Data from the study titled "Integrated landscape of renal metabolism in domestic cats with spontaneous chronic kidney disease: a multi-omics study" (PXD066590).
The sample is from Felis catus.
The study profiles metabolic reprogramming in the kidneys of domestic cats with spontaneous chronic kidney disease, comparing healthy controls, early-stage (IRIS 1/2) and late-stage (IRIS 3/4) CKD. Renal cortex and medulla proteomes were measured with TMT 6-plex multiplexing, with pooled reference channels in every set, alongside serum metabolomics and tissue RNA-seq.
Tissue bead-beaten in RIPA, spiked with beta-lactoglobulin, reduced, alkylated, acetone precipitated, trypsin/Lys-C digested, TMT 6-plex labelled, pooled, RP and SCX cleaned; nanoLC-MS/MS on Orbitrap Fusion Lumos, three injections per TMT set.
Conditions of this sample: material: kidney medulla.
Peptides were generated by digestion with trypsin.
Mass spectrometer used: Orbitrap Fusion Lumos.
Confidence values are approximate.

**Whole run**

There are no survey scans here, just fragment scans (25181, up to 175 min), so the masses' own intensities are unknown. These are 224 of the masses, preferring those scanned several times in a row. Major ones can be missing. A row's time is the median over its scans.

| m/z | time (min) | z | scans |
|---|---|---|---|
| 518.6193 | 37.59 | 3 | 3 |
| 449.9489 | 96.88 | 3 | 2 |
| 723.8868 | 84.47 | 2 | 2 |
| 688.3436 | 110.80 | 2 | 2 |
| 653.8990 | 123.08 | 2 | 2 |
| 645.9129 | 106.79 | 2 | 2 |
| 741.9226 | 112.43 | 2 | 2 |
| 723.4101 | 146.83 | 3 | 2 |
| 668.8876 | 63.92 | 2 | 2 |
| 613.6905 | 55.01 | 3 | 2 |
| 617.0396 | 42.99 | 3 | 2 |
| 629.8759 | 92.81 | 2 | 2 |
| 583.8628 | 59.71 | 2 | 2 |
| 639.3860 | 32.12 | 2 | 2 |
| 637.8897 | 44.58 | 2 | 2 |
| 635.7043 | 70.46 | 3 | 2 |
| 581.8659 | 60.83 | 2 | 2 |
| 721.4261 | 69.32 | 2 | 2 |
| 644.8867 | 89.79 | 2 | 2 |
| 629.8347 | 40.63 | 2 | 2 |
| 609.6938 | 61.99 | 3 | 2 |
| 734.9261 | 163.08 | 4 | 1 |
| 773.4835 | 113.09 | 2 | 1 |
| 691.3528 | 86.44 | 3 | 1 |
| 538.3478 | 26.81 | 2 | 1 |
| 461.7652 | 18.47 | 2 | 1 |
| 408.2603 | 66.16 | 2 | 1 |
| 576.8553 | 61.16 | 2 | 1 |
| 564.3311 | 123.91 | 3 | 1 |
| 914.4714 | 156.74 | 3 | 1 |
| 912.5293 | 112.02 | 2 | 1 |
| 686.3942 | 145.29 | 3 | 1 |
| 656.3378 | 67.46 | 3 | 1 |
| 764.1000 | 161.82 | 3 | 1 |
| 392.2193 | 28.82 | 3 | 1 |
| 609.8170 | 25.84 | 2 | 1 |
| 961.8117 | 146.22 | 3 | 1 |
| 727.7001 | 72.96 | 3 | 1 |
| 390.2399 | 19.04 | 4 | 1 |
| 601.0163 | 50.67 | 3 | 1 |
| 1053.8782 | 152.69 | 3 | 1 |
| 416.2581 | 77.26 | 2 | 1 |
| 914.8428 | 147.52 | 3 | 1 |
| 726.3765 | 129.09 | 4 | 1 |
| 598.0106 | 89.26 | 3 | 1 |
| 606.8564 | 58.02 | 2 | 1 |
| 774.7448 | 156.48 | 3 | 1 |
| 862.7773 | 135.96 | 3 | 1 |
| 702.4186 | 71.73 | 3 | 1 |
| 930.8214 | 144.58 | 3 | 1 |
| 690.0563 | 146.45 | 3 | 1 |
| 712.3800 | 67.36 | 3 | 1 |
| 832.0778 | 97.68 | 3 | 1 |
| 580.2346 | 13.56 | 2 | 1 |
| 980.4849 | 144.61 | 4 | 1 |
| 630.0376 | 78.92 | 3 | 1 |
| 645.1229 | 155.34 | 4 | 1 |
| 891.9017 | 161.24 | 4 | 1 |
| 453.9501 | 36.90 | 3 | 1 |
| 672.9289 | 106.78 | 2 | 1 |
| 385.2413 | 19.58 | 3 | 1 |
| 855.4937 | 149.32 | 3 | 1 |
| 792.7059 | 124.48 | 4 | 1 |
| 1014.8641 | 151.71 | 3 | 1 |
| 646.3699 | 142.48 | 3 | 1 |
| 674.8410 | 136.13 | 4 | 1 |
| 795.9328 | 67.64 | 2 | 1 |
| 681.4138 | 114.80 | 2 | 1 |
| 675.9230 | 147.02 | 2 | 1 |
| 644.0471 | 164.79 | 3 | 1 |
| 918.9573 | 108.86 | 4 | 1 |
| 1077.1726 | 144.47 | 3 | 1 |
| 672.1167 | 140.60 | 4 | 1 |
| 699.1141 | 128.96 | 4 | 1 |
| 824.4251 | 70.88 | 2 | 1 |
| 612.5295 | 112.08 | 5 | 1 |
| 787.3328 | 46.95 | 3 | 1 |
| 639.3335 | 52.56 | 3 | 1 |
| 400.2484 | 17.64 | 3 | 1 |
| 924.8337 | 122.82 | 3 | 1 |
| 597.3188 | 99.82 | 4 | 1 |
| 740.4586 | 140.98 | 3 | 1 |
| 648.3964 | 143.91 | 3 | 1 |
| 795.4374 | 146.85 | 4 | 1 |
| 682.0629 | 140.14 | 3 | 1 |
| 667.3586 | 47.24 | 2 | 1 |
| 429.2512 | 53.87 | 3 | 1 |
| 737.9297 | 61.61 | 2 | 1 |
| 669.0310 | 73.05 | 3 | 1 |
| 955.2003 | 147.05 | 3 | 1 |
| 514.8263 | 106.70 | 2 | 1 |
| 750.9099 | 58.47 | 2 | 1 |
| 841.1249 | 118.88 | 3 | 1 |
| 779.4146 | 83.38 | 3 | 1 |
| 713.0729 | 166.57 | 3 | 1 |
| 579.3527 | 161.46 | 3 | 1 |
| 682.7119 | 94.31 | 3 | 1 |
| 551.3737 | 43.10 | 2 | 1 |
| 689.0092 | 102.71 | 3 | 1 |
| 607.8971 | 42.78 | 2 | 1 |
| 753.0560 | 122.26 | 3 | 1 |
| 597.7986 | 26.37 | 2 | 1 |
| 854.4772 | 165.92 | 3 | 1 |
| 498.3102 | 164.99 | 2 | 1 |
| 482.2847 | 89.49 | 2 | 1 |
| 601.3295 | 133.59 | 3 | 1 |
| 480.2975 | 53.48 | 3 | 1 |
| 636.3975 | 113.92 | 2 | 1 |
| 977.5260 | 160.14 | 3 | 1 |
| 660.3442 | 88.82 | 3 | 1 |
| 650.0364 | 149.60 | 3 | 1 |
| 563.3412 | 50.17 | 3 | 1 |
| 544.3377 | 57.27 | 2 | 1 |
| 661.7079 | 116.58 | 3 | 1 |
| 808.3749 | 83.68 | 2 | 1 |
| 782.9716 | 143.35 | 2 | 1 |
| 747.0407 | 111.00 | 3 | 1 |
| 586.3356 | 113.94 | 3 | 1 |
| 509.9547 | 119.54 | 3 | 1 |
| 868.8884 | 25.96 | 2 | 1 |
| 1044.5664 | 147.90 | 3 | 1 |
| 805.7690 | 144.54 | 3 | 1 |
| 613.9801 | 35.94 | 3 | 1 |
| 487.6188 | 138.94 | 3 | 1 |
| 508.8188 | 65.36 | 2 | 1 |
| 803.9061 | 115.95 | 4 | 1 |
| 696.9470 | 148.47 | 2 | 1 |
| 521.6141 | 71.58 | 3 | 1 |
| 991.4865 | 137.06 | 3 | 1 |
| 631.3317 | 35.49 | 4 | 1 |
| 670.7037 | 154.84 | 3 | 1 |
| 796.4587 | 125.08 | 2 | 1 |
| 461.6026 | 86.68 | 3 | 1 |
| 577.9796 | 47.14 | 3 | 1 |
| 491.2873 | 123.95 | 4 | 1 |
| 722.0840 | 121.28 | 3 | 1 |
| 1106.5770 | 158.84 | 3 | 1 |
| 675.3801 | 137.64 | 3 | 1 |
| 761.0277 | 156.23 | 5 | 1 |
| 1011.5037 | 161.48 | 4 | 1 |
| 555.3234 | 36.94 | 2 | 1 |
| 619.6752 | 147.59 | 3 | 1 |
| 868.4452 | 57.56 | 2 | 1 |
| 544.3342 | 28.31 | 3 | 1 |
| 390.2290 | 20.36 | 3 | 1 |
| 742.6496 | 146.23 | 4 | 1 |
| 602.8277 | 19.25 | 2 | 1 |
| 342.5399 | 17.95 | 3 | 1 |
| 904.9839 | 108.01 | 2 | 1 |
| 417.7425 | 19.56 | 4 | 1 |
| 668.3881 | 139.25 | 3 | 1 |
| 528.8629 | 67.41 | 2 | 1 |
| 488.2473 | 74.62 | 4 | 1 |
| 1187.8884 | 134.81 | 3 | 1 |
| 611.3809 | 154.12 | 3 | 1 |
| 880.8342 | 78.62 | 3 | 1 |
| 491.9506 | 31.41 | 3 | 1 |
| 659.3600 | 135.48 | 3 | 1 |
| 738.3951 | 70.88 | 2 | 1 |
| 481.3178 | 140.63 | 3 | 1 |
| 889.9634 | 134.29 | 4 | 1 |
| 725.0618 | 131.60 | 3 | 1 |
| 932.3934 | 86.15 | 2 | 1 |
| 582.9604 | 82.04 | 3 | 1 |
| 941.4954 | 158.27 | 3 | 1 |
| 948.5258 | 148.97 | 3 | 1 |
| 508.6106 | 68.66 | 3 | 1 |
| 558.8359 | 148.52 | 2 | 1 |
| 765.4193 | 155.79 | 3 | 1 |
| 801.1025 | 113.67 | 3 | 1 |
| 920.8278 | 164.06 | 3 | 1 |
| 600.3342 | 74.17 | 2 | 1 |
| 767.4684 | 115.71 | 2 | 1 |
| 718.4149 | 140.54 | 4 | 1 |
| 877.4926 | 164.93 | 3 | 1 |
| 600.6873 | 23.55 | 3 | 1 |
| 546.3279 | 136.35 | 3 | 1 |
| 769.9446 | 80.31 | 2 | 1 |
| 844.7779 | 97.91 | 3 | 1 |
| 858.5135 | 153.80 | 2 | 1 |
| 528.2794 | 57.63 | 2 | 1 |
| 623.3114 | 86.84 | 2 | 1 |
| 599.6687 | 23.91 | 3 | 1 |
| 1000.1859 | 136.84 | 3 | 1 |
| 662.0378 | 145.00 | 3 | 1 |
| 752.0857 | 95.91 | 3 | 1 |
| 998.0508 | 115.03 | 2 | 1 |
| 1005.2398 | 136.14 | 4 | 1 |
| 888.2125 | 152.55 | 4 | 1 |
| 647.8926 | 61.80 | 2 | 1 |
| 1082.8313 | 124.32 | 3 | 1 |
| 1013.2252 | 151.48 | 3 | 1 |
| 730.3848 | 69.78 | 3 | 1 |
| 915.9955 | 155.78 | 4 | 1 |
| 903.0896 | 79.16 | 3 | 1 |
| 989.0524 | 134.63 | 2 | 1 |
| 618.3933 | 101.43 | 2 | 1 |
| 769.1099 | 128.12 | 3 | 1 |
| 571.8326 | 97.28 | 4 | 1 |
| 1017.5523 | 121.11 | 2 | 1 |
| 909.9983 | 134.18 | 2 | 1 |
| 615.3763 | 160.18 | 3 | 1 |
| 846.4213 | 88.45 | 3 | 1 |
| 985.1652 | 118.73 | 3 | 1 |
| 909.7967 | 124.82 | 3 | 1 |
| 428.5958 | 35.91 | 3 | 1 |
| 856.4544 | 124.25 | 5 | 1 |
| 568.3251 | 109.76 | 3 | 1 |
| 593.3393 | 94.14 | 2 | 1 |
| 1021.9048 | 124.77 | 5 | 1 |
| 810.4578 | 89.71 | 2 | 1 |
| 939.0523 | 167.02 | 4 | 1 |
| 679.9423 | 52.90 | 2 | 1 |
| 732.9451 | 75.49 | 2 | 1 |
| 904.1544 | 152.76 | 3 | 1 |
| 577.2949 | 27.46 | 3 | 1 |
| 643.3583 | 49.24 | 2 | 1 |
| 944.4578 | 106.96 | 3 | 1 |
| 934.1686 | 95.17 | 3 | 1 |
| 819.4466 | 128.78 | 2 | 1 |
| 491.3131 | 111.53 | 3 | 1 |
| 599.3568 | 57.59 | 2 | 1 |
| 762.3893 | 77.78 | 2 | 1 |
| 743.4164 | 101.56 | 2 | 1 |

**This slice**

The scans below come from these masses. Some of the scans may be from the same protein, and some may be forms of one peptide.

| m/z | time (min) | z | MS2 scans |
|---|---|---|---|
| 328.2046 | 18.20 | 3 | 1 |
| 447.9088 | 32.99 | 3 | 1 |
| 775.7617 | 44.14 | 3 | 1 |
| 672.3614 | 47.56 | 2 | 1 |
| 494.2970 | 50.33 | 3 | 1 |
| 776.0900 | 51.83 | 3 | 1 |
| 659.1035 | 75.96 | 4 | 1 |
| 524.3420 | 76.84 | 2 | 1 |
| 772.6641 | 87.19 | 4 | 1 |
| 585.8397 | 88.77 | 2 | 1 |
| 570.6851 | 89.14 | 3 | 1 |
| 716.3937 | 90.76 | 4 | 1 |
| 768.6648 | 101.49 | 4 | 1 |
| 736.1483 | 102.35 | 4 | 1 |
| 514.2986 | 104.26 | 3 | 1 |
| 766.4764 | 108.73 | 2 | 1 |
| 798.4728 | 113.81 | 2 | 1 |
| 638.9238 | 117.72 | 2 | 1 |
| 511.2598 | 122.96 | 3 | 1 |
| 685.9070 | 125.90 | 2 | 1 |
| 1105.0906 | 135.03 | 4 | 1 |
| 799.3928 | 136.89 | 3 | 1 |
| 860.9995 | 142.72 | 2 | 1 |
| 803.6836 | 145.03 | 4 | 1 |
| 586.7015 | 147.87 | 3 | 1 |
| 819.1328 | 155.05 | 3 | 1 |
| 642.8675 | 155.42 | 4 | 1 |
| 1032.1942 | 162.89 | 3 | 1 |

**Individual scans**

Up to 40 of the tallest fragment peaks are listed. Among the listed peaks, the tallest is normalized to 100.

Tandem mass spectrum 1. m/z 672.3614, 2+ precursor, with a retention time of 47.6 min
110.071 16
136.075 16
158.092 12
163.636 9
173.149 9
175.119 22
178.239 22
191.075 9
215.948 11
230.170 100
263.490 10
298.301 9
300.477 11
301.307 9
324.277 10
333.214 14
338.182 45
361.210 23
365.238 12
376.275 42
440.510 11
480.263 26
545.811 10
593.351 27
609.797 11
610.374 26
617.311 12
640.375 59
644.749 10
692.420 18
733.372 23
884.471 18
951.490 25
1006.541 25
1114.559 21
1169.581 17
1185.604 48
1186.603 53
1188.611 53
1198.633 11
What each peak is: 230.170 -> intact tag, 338.182 -> y2, 593.351 -> b3, 480.263 -> b2, 951.490 -> y8, 1006.541 -> b7, 733.372 -> y6-H2O, 175.119 -> y1, 692.420 -> b4, 136.075 -> imm(Y), 365.238 -> a1, 158.092 -> y1-NH3
Suggested sequence: [TMT6plex]-YSIVQGEYR (prob. 99%)

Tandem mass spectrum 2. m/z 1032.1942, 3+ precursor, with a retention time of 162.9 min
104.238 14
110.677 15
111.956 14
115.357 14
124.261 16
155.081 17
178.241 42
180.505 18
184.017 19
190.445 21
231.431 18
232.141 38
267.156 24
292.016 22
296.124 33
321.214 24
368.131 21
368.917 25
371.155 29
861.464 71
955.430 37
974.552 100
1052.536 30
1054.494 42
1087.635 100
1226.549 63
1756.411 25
What each peak is: 1087.635 -> b7, 974.552 -> b6, 861.464 -> b5, 1226.549 -> y12, 1054.494 -> y10, 232.141 -> y2, 955.430 -> y9, 371.155 -> internal-GPES, 155.081 -> internal-GP
Suggested sequence: [TMT6plex]-LFENQLIGPESIANIGDVMFTGTADGR (prob. 90%)

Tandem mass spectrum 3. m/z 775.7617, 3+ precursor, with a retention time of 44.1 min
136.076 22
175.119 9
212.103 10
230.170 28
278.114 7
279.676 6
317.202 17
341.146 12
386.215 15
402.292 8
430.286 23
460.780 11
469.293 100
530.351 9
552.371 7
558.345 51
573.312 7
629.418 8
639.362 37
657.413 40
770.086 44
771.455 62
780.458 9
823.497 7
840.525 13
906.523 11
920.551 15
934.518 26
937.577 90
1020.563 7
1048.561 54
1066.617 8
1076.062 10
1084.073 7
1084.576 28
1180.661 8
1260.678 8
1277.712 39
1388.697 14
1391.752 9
What each peak is: 469.293 -> y6(2+), 937.577 -> y6, 771.455 -> b5, 1048.561 -> b7, 558.345 -> b3, 770.086 -> parent-NH3(3+), 657.413 -> b4, 1277.712 -> y9, 639.362 -> y9(2+), 230.170 -> intact tag, 934.518 -> b6, 430.286 -> b2, 136.076 -> imm(Y), 317.202 -> b1, 920.551 -> y6-NH3, 386.215 -> y3, 1388.697 -> b10, 840.525 -> y5, 341.146 -> internal-PNE, 460.780 -> y6-NH3(2+), 906.523 -> a6, 212.103 -> internal-NP, 530.351 -> a3, 1391.752 -> y10, 175.119 -> y1, 629.418 -> a4, 1180.661 -> y8, 1066.617 -> y7, 402.292 -> a2, 1260.678 -> y9-NH3, 552.371 -> internal-PPK[TMT6plex], 1020.563 -> a7, 278.114 -> internal-NY, 823.497 -> y5-NH3
Suggested sequence: [TMT6plex]-SIQVNYNPNEPPK[TMT6plex]PNR (prob. 99%)

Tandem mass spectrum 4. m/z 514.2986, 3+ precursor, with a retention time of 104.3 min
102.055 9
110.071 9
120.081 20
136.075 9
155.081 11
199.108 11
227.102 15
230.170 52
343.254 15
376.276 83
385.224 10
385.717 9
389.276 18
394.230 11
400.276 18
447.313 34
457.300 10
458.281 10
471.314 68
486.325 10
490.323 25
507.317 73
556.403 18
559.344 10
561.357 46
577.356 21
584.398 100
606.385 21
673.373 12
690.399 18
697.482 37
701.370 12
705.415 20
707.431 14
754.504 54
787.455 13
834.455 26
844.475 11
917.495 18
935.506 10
What each peak is: 376.276 -> y1, 507.317 -> y2, 230.170 -> intact tag, 834.455 -> b5, 490.323 -> b2, 606.385 -> y3, 577.356 -> b3, 705.415 -> b4, 120.081 -> imm(F), 917.495 -> b6-H2O, 343.254 -> b1, 707.431 -> y4, 935.506 -> b6, 559.344 -> b3-H2O, 102.055 -> imm(E)
Suggested sequence: [TMT6plex]-LFSQETVMK[TMT6plex] (prob. 99%)
Likely co-fragmented peptide: [TMT6plex]-GLALLGPENAK[TMT6plex], charge 3, m/z 514.32; its peaks: 400.276 -> b2, 447.313 -> y2, 471.314 -> b3, 561.357 -> y3, 584.398 -> b4, 690.399 -> y4, 697.482 -> b5, 754.504 -> b6, 787.455 -> y5, 844.475 -> y6

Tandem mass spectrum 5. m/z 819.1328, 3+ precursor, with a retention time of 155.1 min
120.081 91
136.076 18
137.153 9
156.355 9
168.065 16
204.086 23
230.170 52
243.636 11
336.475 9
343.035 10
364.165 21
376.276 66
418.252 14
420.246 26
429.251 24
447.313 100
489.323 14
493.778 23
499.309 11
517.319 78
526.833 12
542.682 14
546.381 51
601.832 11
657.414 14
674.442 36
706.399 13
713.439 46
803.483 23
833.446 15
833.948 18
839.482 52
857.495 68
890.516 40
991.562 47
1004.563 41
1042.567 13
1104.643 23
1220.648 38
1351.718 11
What each peak is: 447.313 -> y2, 120.081 -> imm(F), 517.319 -> b3, 857.495 -> b7, 376.276 -> y1, 230.170 -> intact tag, 839.482 -> b7-H2O, 546.381 -> y3, 991.562 -> y7, 713.439 -> b5, 1004.563 -> b8, 890.516 -> y6, 1220.648 -> b10-H2O, 674.442 -> y4, 803.483 -> y5, 1104.643 -> y8, 657.414 -> y4-NH3, 489.323 -> a3, 418.252 -> b2, 499.309 -> b3-H2O
Suggested sequence: [TMT6plex]-TSVPVGSFFSLLTSEQVAK[TMT6plex] (prob. 99%)

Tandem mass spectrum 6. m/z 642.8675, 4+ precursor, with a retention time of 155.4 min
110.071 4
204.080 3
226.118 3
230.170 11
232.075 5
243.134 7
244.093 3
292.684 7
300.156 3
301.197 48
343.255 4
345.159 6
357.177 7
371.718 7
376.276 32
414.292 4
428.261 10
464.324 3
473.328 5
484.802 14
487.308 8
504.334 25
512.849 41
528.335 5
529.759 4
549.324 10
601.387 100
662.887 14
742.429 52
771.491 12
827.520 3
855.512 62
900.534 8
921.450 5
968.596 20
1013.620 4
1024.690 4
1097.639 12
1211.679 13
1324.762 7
What each peak is: 601.387 -> y3, 855.512 -> b6, 742.429 -> b5, 301.197 -> y3(2+), 376.276 -> y1, 504.334 -> y2, 968.596 -> b7, 1211.679 -> b9, 1097.639 -> b8, 771.491 -> y5, 230.170 -> intact tag, 900.534 -> y6, 487.308 -> y2-NH3, 357.177 -> internal-LEN, 243.134 -> internal-LE, 292.684 -> y3-NH3(2+), 1324.762 -> b10, 345.159 -> internal-IC[Carbamidomethyl]A, 528.335 -> b3, 232.075 -> internal-C[Carbamidomethyl]A, 343.255 -> b1, 1013.620 -> y7, 414.292 -> b2, 244.093 -> internal-EN, 827.520 -> a6, 300.156 -> internal-LEG, 226.118 -> internal-PQ, 204.080 -> internal-C[Carbamidomethyl]A-CO
Suggested sequence: [TMT6plex]-LANDVLLENIC[Carbamidomethyl]ALEGLPQK[TMT6plex] (prob. 99%)

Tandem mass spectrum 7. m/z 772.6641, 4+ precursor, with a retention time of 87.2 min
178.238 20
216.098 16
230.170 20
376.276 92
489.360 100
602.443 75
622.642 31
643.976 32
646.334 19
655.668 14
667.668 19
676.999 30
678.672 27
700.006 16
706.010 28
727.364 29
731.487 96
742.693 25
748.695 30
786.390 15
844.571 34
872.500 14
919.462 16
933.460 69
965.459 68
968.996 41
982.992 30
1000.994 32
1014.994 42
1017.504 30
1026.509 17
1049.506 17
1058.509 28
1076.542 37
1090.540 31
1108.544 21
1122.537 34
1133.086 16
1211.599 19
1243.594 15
What each peak is: 489.360 -> y2, 731.487 -> y4, 376.276 -> y1, 602.443 -> y3, 965.459 -> b16(2+), 1014.994 -> b17(2+), 1122.537 -> b19(2+), 844.571 -> y5, 643.976 -> b16(3+), 676.999 -> b17(3+), 748.695 -> b19(3+), 1058.509 -> b18(2+), 706.010 -> b18(3+), 230.170 -> intact tag, 1049.506 -> b18-H2O(2+), 216.098 -> internal-SQ, 1243.594 -> b21(2+), 786.390 -> b20(3+)
Suggested sequence: [TMT6plex]-M[Oxidation]RPGEERPLEGGAC[Carbamidomethyl]SGVSQLELLK[TMT6plex] (prob. 90%)

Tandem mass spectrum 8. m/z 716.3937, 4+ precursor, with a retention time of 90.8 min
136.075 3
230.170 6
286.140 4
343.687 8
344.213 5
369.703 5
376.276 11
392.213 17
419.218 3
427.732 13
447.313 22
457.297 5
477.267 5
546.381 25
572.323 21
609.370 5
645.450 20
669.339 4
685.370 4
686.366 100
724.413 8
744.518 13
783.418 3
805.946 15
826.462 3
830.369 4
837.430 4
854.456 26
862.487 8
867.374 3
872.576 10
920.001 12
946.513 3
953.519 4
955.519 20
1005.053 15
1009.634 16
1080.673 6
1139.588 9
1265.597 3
What each peak is: 686.366 -> b4, 854.456 -> b6, 546.381 -> y3, 447.313 -> y2, 572.323 -> b3, 955.519 -> y15(2+), 645.450 -> y4, 1009.634 -> y7, 805.946 -> y12(2+), 1005.053 -> y16(2+), 744.518 -> y5, 920.001 -> y14(2+), 376.276 -> y1, 872.576 -> y6, 1139.588 -> b9, 862.487 -> y13(2+), 724.413 -> y11(2+), 230.170 -> intact tag, 1080.673 -> y8, 457.297 -> b2, 609.370 -> y9(2+), 344.213 -> b1, 953.519 -> b7, 669.339 -> b4-NH3, 286.140 -> internal-VAD, 837.430 -> b6-NH3, 826.462 -> a6, 946.513 -> y15-H2O(2+), 136.075 -> imm(Y), 783.418 -> b5
Suggested sequence: [TMT6plex]-NIDNPAVADIYTEHAHQVVVAK[TMT6plex] (prob. 99%)

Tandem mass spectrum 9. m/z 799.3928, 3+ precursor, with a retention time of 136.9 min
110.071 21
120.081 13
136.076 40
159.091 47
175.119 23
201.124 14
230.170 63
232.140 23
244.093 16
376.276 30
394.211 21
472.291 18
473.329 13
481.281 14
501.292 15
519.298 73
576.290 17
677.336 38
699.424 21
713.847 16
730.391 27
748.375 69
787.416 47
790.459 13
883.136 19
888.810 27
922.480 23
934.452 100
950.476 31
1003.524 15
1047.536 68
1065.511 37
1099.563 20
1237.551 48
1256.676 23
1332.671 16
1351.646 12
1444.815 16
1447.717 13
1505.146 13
What each peak is: 934.452 -> y7, 519.298 -> b3, 748.375 -> y6, 1047.536 -> y8, 230.170 -> intact tag, 787.416 -> b6, 159.091 -> imm(W), 136.076 -> imm(Y), 677.336 -> y5, 1065.511 -> b8, 950.476 -> b7, 730.391 -> b5, 922.480 -> a7, 175.119 -> y1, 576.290 -> y4, 501.292 -> b3-H2O
Suggested sequence: [TMT6plex]-TSTPNGYDNGIIWATWQSR (prob. 90%)

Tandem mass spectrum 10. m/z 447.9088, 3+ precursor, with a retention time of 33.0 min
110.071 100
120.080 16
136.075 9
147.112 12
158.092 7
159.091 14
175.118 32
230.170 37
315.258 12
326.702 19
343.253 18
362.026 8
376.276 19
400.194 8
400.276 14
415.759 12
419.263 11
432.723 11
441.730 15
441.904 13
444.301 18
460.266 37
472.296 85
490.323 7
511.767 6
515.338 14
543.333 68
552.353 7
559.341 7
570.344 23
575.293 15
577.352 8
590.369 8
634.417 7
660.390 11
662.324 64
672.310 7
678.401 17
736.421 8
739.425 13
What each peak is: 110.071 -> imm(H), 472.296 -> b2, 543.333 -> b3, 662.324 -> y5, 460.266 -> y3, 230.170 -> intact tag, 175.118 -> y1, 343.253 -> b1, 444.301 -> a2, 575.293 -> y4, 441.730 -> b6(2+), 515.338 -> a3, 159.091 -> imm(W), 441.904 -> parent-H2O(3+), 315.258 -> a1, 432.723 -> b6-H2O(2+), 400.194 -> y6(2+), 158.092 -> y1-NH3
Suggested sequence: [TMT6plex]-LEAHSDWVR (prob. 99%)

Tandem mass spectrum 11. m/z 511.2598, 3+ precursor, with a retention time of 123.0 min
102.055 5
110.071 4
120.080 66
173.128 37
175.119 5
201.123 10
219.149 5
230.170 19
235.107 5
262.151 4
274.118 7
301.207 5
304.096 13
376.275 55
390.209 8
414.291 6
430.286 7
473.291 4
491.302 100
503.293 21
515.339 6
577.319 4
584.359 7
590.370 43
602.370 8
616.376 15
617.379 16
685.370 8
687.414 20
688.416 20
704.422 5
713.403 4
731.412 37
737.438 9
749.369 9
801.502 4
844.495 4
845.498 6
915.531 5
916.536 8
What each peak is: nothing assigned
Suggested sequence: no confident match
Some peaks fit a peptide that may have been co-isolated: [TMT6plex]-ALTSEIALLQSR, charge 3, m/z 510.97; its peaks: 175.119 -> y1, 262.151 -> y2, 390.209 -> y3, 414.291 -> b2, 503.293 -> y4, 515.339 -> b3, 602.370 -> b4, 616.376 -> y5, 687.414 -> y6, 731.412 -> b5, 844.495 -> b6, 915.531 -> b7

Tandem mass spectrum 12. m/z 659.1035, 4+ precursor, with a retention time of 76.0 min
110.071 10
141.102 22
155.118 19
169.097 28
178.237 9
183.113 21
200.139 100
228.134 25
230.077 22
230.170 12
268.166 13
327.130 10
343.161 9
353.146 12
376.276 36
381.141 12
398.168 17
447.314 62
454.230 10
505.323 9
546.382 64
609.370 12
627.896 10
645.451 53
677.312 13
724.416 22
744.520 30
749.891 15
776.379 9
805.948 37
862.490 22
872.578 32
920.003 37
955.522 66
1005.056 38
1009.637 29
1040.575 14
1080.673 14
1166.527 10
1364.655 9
Compared with scan 8, this peptide measures about 229.16 Da lighter. The peaks in common include that scan's y8, y9(2+), y11(2+), y12(2+), y13(2+), y14(2+), y15(2+) and y16(2+). Moved by the same mass: that scan's b2 to 228.134, b3 to 343.161.
What each peak is: 200.139 -> a2, 955.522 -> y15(2+), 546.382 -> y3, 447.314 -> y2, 645.451 -> y4, 1005.056 -> y16(2+), 805.948 -> y12(2+), 920.003 -> y14(2+), 376.276 -> y1, 872.578 -> y6, 744.520 -> y5, 1009.637 -> y7, 169.097 -> internal-PA, 228.134 -> b2, 862.490 -> y13(2+), 230.077 -> internal-DN, 724.416 -> y11(2+), 141.102 -> internal-PA-CO, 398.168 -> internal-DNPA, 1080.673 -> y8, 1040.575 -> y17(2+), 268.166 -> internal-PAV, 609.370 -> y9(2+), 230.170 -> intact tag, 327.130 -> internal-DNP, 110.071 -> imm(H), 454.230 -> internal-PAVAD, 505.323 -> y7(2+), 343.161 -> b3
Suggested sequence: NIDNPAVADIYTEHAHQVVVAK[TMT6plex] (prob. 99%)

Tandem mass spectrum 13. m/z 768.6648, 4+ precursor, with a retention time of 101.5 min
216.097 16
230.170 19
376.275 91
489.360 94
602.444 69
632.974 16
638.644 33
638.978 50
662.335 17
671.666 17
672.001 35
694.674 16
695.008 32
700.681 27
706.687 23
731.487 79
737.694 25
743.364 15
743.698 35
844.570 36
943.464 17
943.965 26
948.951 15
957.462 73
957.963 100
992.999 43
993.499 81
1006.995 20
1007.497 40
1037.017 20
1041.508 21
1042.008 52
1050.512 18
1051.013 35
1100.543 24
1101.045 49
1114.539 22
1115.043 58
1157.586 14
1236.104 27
Compared with scan 7, the neutral mass is about 16.00 Da lighter. Recurring here: scan 7's y1, y2, y3, y4 and y5. Shifted by that mass, divided by the ion's charge: that scan's b16(2+) to 957.462, b16(3+) to 638.644, b17(2+) to 1006.995, b17(3+) to 671.666, b18(2+) to 1050.512.
What each peak is: 957.963 -> b16(2+) M+1, 489.360 -> y2, 376.275 -> y1, 731.487 -> y4, 957.462 -> b16(2+), 602.444 -> y3, 1115.043 -> b19(2+) M+1, 638.978 -> b16(3+) M+1, 1007.497 -> b17(2+) M+1, 844.570 -> y5, 672.001 -> b17(3+) M+1, 1051.013 -> b18(2+) M+1, 743.698 -> b19(3+) M+1, 638.644 -> b16(3+), 700.681 -> b18(3+), 1114.539 -> b19(2+), 1041.508 -> b18-H2O(2+), 1006.995 -> b17(2+), 230.170 -> intact tag, 1050.512 -> b18(2+), 671.666 -> b17(3+), 216.097 -> internal-SQ, 948.951 -> b16-NH3(2+), 743.364 -> b19(3+)
Suggested sequence: [TMT6plex]-MRPGEERPLEGGAC[Carbamidomethyl]SGVSQLELLK[TMT6plex] (prob. 90%)

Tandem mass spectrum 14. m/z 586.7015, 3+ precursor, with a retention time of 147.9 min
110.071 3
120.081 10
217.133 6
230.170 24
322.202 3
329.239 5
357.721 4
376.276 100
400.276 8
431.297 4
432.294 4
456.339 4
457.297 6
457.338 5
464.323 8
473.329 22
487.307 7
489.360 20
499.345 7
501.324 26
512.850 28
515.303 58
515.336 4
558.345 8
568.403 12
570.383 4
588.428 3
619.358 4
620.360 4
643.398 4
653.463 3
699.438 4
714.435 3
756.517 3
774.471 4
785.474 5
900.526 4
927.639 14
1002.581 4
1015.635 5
What each peak is: 376.276 -> y1, 230.170 -> intact tag, 489.360 -> y2, 400.276 -> b2, 558.345 -> y8(2+), 487.307 -> b3
Suggested sequence: [TMT6plex]-AVSRDIVLGEIK[TMT6plex] (prob. 55%)

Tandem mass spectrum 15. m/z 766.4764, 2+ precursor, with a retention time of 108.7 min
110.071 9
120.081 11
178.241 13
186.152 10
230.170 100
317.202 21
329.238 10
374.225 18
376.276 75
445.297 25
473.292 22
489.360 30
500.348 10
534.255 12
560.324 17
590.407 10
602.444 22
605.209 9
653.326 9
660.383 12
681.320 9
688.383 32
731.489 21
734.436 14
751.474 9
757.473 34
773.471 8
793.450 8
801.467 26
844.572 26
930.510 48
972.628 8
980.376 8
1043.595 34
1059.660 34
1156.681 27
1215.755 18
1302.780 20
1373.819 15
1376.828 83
Against scan 13, the neutral mass is about 1539.69 Da lighter. Recurring here: that scan's y1, y2, y3, y4 and y5.
What each peak is: 230.170 -> intact tag, 376.276 -> y1, 930.510 -> b7, 1043.595 -> b8, 757.473 -> parent-H2O(2+), 1059.660 -> y7, 688.383 -> b5, 489.360 -> y2, 1156.681 -> b9, 844.572 -> y5, 801.467 -> b6, 445.297 -> a3, 473.292 -> b3, 602.444 -> y3, 317.202 -> b1, 731.489 -> y4, 374.225 -> b2, 1215.755 -> y9, 560.324 -> b4, 660.383 -> a5, 972.628 -> y6, 773.471 -> a6
Suggested sequence: [TMT6plex]-SGVSQLELLK[TMT6plex] (prob. 99%)

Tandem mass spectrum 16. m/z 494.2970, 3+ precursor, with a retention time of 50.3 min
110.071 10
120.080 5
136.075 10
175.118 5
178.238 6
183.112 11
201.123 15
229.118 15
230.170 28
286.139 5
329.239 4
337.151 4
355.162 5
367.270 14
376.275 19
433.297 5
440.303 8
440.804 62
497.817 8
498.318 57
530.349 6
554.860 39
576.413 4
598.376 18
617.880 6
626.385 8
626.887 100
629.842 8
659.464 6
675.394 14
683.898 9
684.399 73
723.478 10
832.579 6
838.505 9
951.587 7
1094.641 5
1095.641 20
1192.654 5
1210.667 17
What each peak is: 626.887 -> y7(2+), 684.399 -> y8(2+), 440.804 -> y3(2+), 498.318 -> y4(2+), 554.860 -> y5(2+), 230.170 -> intact tag, 376.275 -> y1, 598.376 -> y6(2+), 201.123 -> a2, 229.118 -> b2, 675.394 -> y8-H2O(2+), 367.270 -> y2(2+), 617.880 -> y7-H2O(2+), 355.162 -> b4-H2O, 286.139 -> b3, 120.080 -> imm(F)
Suggested sequence: LDGSLDFK[TMT6plex]K[TMT6plex] (prob. 99%)

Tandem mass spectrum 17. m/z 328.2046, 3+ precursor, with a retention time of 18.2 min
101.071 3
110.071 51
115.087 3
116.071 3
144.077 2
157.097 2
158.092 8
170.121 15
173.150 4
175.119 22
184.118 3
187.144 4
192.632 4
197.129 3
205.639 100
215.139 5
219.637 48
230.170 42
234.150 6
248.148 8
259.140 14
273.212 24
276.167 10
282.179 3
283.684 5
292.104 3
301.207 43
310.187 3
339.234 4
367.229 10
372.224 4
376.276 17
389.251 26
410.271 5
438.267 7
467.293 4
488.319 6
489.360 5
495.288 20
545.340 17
What each peak is: 110.071 -> imm(H), 219.637 -> b2(2+), 301.207 -> b1, 230.170 -> intact tag, 389.251 -> y3, 273.212 -> a1, 175.119 -> y1, 495.288 -> b3, 545.340 -> y5, 259.140 -> y2-NH3, 276.167 -> y2, 158.092 -> y1-NH3, 248.148 -> b3(2+), 438.267 -> b2, 488.319 -> y4, 410.271 -> a2, 215.139 -> internal-LT, 372.224 -> y3-NH3, 467.293 -> a3, 187.144 -> internal-LT-CO, 197.129 -> internal-LT-H2O, 157.097 -> internal-GV
Suggested sequence: [TMT6plex]-AHGVLTR (prob. 99%)

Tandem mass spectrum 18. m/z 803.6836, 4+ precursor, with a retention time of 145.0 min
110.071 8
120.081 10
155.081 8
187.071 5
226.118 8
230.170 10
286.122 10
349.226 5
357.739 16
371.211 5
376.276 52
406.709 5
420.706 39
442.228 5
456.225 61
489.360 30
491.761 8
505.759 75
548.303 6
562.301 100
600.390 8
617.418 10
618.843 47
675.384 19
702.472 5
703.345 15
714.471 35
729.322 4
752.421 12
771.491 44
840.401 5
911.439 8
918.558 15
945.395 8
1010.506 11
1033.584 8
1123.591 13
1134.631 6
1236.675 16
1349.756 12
What each peak is: 562.301 -> b9(2+), 505.759 -> b8(2+), 456.225 -> b7(2+), 376.276 -> y1, 618.843 -> b10(2+), 771.491 -> y5, 420.706 -> b6(2+), 714.471 -> y4, 489.360 -> y2, 675.384 -> b11(2+), 357.739 -> y4(2+), 1236.675 -> b10, 918.558 -> y6, 703.345 -> b5, 1123.591 -> b9, 1349.756 -> b11, 752.421 -> b13(2+), 1010.506 -> b8, 230.170 -> intact tag, 120.081 -> imm(F), 617.418 -> y3, 286.122 -> internal-PGM, 911.439 -> b7, 1033.584 -> y7, 600.390 -> y3-NH3, 155.081 -> internal-PG, 110.071 -> imm(H), 226.118 -> internal-PQ, 1134.631 -> y8, 187.071 -> internal-GE, 840.401 -> b6, 349.226 -> y4-NH3(2+)
Suggested sequence: [TMT6plex]-TGEGEHAVLLLPGMLGSGETDFGPQIK[TMT6plex] (prob. 99%)

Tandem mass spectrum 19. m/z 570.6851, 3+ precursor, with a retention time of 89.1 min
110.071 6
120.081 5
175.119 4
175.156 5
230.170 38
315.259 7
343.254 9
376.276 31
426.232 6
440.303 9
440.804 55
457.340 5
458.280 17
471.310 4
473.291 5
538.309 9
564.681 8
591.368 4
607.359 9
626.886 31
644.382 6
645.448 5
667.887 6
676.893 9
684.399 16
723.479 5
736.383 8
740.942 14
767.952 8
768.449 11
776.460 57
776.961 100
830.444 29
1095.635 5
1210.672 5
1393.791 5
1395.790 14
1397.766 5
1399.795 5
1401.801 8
Relative to scan 16, this peptide measures about 229.16 Da heavier. Shared peaks include scan 16's y1, y3(2+), y7(2+) and y8(2+). Shifted by that mass: that scan's b2 to 458.280.
What each peak is: 440.804 -> y3(2+), 230.170 -> intact tag, 626.886 -> y7(2+), 376.276 -> y1, 830.444 -> b6, 458.280 -> b2, 684.399 -> y8(2+), 343.254 -> b1, 564.681 -> parent-H2O(3+), 315.259 -> a1, 667.887 -> b8(2+), 120.081 -> imm(F)
Suggested sequence: [TMT6plex]-LDGSLDFK[TMT6plex]K[TMT6plex] (prob. 99%)

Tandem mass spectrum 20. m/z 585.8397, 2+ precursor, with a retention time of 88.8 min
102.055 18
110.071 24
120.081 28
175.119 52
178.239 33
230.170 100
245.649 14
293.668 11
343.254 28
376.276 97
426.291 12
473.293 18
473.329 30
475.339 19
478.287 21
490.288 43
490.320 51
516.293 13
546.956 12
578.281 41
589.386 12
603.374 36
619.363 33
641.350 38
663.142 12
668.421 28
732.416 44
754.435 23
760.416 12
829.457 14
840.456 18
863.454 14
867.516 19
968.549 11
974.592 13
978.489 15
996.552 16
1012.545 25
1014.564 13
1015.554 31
What each peak is: 230.170 -> intact tag, 175.119 -> y1, 641.350 -> b3, 120.081 -> imm(F), 754.435 -> b4, 478.287 -> b2, 867.516 -> b5, 840.456 -> y6, 102.055 -> imm(E), 996.552 -> b6
Suggested sequence: [TMT6plex]-TFYIIER (prob. 98%)

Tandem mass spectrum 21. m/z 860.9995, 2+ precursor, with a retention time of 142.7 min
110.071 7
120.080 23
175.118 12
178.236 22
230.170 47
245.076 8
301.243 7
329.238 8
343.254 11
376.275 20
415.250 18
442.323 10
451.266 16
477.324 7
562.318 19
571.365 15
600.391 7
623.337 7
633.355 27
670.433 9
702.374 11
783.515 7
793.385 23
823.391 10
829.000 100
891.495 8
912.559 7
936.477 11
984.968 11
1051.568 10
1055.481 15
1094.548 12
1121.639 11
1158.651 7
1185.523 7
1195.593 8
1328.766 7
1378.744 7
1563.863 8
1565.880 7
What each peak is: 230.170 -> intact tag, 376.275 -> y1, 571.365 -> b3, 343.254 -> b1, 1051.568 -> y7, 442.323 -> b2, 670.433 -> b4, 623.337 -> y3, 1378.744 -> y10, 783.515 -> b5, 912.559 -> b6
Suggested sequence: [TMT6plex]-LVEVLESVC[Carbamidomethyl]SK[TMT6plex] (prob. 99%)

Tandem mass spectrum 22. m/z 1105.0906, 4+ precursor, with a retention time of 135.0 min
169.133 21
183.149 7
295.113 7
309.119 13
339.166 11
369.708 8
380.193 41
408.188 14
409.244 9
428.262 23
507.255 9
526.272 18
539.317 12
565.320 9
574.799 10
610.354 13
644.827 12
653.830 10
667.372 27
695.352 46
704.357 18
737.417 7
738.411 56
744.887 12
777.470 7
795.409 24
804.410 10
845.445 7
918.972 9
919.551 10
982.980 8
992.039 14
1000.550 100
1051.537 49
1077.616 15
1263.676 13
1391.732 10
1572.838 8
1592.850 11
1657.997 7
What each peak is: nothing assigned
Suggested sequence: unknown

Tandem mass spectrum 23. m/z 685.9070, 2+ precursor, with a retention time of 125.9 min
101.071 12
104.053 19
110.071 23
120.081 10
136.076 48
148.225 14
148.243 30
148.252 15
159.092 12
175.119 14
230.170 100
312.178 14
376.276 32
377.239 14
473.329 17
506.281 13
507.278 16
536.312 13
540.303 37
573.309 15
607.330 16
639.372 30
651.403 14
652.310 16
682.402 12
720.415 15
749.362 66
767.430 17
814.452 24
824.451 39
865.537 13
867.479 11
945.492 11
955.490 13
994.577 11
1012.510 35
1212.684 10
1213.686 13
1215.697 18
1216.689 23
What each peak is: 230.170 -> intact tag, 376.276 -> y1, 607.330 -> b3, 720.415 -> b4, 377.239 -> b1, 651.403 -> y3, 865.537 -> y5, 506.281 -> b2, 101.071 -> imm(Q), 867.479 -> b5, 994.577 -> y6, 120.081 -> imm(F)
Suggested sequence: [TMT6plex]-FETLFQK[TMT6plex] (prob. 99%)

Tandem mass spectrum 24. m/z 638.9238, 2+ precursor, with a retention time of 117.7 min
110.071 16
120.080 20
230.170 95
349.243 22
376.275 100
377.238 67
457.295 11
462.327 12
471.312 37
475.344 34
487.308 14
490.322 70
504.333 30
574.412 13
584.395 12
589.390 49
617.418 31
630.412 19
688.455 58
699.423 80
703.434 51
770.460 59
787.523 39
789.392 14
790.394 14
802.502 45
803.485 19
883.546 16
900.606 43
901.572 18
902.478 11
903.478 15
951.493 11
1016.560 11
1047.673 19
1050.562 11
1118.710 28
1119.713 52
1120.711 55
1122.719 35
What each peak is: 376.275 -> y1, 230.170 -> intact tag, 490.322 -> b2, 377.238 -> b1, 688.455 -> y4, 703.434 -> b4, 589.390 -> b3, 802.502 -> b5, 900.606 -> y6, 787.523 -> y5, 475.344 -> y2, 349.243 -> a1, 120.080 -> imm(F), 630.412 -> parent-NH3(2+), 901.572 -> b6, 574.412 -> y3, 462.327 -> a2
Suggested sequence: [TMT6plex]-FLVNVVK[TMT6plex] (prob. 99%)

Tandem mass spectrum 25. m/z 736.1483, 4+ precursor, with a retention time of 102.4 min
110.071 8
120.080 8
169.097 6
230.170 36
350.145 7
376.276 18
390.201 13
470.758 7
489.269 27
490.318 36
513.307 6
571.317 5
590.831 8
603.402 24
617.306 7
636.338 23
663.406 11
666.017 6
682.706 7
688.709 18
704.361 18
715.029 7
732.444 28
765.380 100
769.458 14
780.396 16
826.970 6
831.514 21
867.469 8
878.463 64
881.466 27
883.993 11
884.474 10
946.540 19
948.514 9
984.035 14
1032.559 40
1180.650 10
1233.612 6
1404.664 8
What each peak is: 765.380 -> b4, 878.463 -> b5, 1032.559 -> y14(2+), 230.170 -> intact tag, 490.318 -> y2, 732.444 -> y4, 881.466 -> b11(2+), 489.269 -> b2, 603.402 -> y3, 636.338 -> b3, 831.514 -> y5, 946.540 -> y6, 688.709 -> y14(3+), 376.276 -> y1, 704.361 -> b14(3+), 780.396 -> b16(3+), 769.458 -> y9(2+), 984.035 -> y13(2+), 390.201 -> b1, 883.993 -> y11(2+), 1180.650 -> y8, 948.514 -> y12(2+), 110.071 -> imm(H), 120.080 -> imm(F), 590.831 -> y8(2+), 1404.664 -> b10, 350.145 -> internal-PHD, 826.970 -> y10(2+), 513.307 -> y9(3+), 169.097 -> internal-PA, 666.017 -> b13(3+)
Suggested sequence: [TMT6plex]-C[Carbamidomethyl]VFELPAENDK[TMT6plex]PHDVEINK[TMT6plex] (prob. 99%)

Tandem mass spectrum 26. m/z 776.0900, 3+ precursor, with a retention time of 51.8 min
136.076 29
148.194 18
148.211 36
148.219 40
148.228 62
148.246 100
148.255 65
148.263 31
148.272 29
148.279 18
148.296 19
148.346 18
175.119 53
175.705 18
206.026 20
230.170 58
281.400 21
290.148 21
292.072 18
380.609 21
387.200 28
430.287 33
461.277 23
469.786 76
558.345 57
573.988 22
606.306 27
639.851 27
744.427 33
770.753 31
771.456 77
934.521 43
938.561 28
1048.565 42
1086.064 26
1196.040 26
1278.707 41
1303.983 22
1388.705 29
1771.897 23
Against scan 3, this peptide measures about 0.98 Da heavier. Recurring here: that scan's b2, b3, b5, b6, b7, b10 and y1. Shifted by that mass, divided by the ion's charge: scan 3's y3 to 387.200, y6 to 938.561, y6(2+) to 469.786, y9 to 1278.707, y9(2+) to 639.851.
What each peak is: 771.456 -> b5, 469.786 -> y6(2+), 230.170 -> intact tag, 558.345 -> b3, 175.119 -> y1, 934.521 -> b6, 1048.565 -> b7, 1278.707 -> y9, 430.287 -> b2, 136.076 -> imm(Y), 1388.705 -> b10, 938.561 -> y6, 387.200 -> y3, 639.851 -> y9(2+), 461.277 -> y6-NH3(2+), 290.148 -> y2
Suggested sequence: [TMT6plex]-SIQVNYNPNEPPK[TMT6plex]PN[Deamidated]R (prob. 98%)

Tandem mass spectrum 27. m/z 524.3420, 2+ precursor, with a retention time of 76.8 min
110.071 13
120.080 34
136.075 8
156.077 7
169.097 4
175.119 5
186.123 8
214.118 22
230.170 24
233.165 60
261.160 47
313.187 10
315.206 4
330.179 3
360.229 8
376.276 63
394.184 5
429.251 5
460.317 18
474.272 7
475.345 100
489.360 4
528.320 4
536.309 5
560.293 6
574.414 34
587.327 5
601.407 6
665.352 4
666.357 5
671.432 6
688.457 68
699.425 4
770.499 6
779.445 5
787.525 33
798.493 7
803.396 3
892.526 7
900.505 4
Compared with scan 24, the neutral mass is about 229.16 Da lighter. The peaks in common include that scan's y1, y2, y3, y4 and y5. Moved by the same mass: that scan's b2 to 261.160, b3 to 360.229, b4 to 474.272.
What each peak is: 475.345 -> y2, 688.457 -> y4, 376.276 -> y1, 233.165 -> a2, 261.160 -> b2, 574.414 -> y3, 120.080 -> imm(F), 787.525 -> y5, 230.170 -> intact tag, 214.118 -> internal-VN, 313.187 -> internal-VNV, 186.123 -> internal-VN-CO, 360.229 -> b3, 474.272 -> b4, 671.432 -> y4-NH3, 770.499 -> y5-NH3
Suggested sequence: FLVNVVK[TMT6plex] (prob. 98%)

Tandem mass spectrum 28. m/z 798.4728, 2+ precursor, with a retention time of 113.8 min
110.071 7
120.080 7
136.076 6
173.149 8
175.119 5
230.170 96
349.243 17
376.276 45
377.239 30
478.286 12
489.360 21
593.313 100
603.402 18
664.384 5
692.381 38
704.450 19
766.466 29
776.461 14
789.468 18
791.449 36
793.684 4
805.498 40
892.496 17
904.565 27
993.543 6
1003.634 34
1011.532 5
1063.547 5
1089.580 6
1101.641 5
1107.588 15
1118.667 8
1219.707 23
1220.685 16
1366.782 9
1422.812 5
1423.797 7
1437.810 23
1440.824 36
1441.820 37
What each peak is: 593.313 -> b3, 230.170 -> intact tag, 376.276 -> y1, 805.498 -> y5, 692.381 -> b4, 791.449 -> b5, 1003.634 -> y7, 377.239 -> b1, 904.565 -> y6, 1219.707 -> y9, 489.360 -> y2, 704.450 -> y4, 789.468 -> parent-H2O(2+), 603.402 -> y3, 349.243 -> a1, 892.496 -> b6, 1107.588 -> b8, 478.286 -> b2, 1118.667 -> y8, 120.080 -> imm(F), 993.543 -> b7, 1089.580 -> b8-H2O, 1101.641 -> y8-NH3, 664.384 -> a4
Suggested sequence: [TMT6plex]-FTDVVTTNLK[TMT6plex] (prob. 99%)

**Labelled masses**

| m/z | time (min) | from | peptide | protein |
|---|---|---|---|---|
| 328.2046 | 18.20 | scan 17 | [TMT6plex]-AHGVLTR | PM20D2 |
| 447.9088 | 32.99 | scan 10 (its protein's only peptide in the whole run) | [TMT6plex]-LEAHSDWVR | SEC13 (rests on one peptide) |
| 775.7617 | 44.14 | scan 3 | [TMT6plex]-SIQVNYNPNEPPK[TMT6plex]PNR | FGG |
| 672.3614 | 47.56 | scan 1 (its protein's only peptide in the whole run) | [TMT6plex]-YSIVQGEYR | CDH5 (rests on one peptide) |
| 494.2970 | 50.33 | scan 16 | LDGSLDFK[TMT6plex]K[TMT6plex] | FGG |
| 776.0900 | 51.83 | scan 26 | [TMT6plex]-SIQVNYNPNEPPK[TMT6plex]PN[Deamidated]R | FGG |
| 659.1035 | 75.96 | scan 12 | NIDNPAVADIYTEHAHQVVVAK[TMT6plex] | WDR1 |
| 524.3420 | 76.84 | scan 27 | FLVNVVK[TMT6plex] | AFM |
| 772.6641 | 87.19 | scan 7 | [TMT6plex]-M[Oxidation]RPGEERPLEGGAC[Carbamidomethyl]SGVSQLELLK[TMT6plex] | PM20D2 |
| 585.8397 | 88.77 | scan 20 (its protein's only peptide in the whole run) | [TMT6plex]-TFYIIER | TRAPPC5 (rests on one peptide) |
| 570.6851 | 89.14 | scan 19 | [TMT6plex]-LDGSLDFK[TMT6plex]K[TMT6plex] | FGG |
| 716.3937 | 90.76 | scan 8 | [TMT6plex]-NIDNPAVADIYTEHAHQVVVAK[TMT6plex] | WDR1 |
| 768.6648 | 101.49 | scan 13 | [TMT6plex]-MRPGEERPLEGGAC[Carbamidomethyl]SGVSQLELLK[TMT6plex] | PM20D2 |
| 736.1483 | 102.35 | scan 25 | [TMT6plex]-C[Carbamidomethyl]VFELPAENDK[TMT6plex]PHDVEINK[TMT6plex] | VAPB |
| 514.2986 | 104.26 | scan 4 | [TMT6plex]-LFSQETVMK[TMT6plex] | APMAP |
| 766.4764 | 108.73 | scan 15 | [TMT6plex]-SGVSQLELLK[TMT6plex] | PM20D2 |
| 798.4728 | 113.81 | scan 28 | [TMT6plex]-FTDVVTTNLK[TMT6plex] | VAPB |
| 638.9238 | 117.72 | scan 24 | [TMT6plex]-FLVNVVK[TMT6plex] | AFM |
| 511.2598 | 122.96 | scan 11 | unknown | - |
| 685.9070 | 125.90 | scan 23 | [TMT6plex]-FETLFQK[TMT6plex] | SLC25A24 |
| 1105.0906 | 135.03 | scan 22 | unknown | - |
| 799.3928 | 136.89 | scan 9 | [TMT6plex]-TSTPNGYDNGIIWATWQSR | FGG |
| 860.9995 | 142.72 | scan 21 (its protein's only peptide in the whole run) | [TMT6plex]-LVEVLESVC[Carbamidomethyl]SK[TMT6plex] | CRELD1 (rests on one peptide) |
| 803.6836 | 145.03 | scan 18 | [TMT6plex]-TGEGEHAVLLLPGMLGSGETDFGPQIK[TMT6plex] | BPHL |
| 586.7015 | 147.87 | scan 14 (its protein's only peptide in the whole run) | [TMT6plex]-AVSRDIVLGEIK[TMT6plex] (uncertain) | MOCS1, if the peptide is right (rests on one peptide) |
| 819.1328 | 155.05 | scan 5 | [TMT6plex]-TSVPVGSFFSLLTSEQVAK[TMT6plex] | ACAD10 |
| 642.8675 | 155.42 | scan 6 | [TMT6plex]-LANDVLLENIC[Carbamidomethyl]ALEGLPQK[TMT6plex] | AFM |
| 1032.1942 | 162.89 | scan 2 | [TMT6plex]-LFENQLIGPESIANIGDVMFTGTADGR | APMAP |

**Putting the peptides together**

- Scans 2 and 4: 2 peptides of Adipocyte plasma membrane-associated protein (APMAP, A0ABI7VY13). These scans cover residues 165-191 and 419-427 of its 487 residues.
- Scans 3, 9, 16, 19 and 26: 3 peptides of Fibrinogen C-terminal domain-containing protein (FGG, A0ABI7Z2I8). These scans cover residues 74-89, 209-217 and 368-386 of its 422 residues.
- Scans 6, 24 and 27: 2 peptides of Albumin domain-containing protein (AFM, A0ABI7XHI1). These scans cover residues 89-107 and 550-556 of its 601 residues.
- Scans 7, 13, 15 and 17: 3 peptides of Xaa-Arg dipeptidase (PM20D2, A0ABI7XM68). These scans cover residues 1-24 and 58-64 of its 433 residues.
- Scans 25 and 28: 2 peptides of MSP domain-containing protein (VAPB, A0ABI7WI99). These scans cover residues 22-31 and 121-139 of its 243 residues.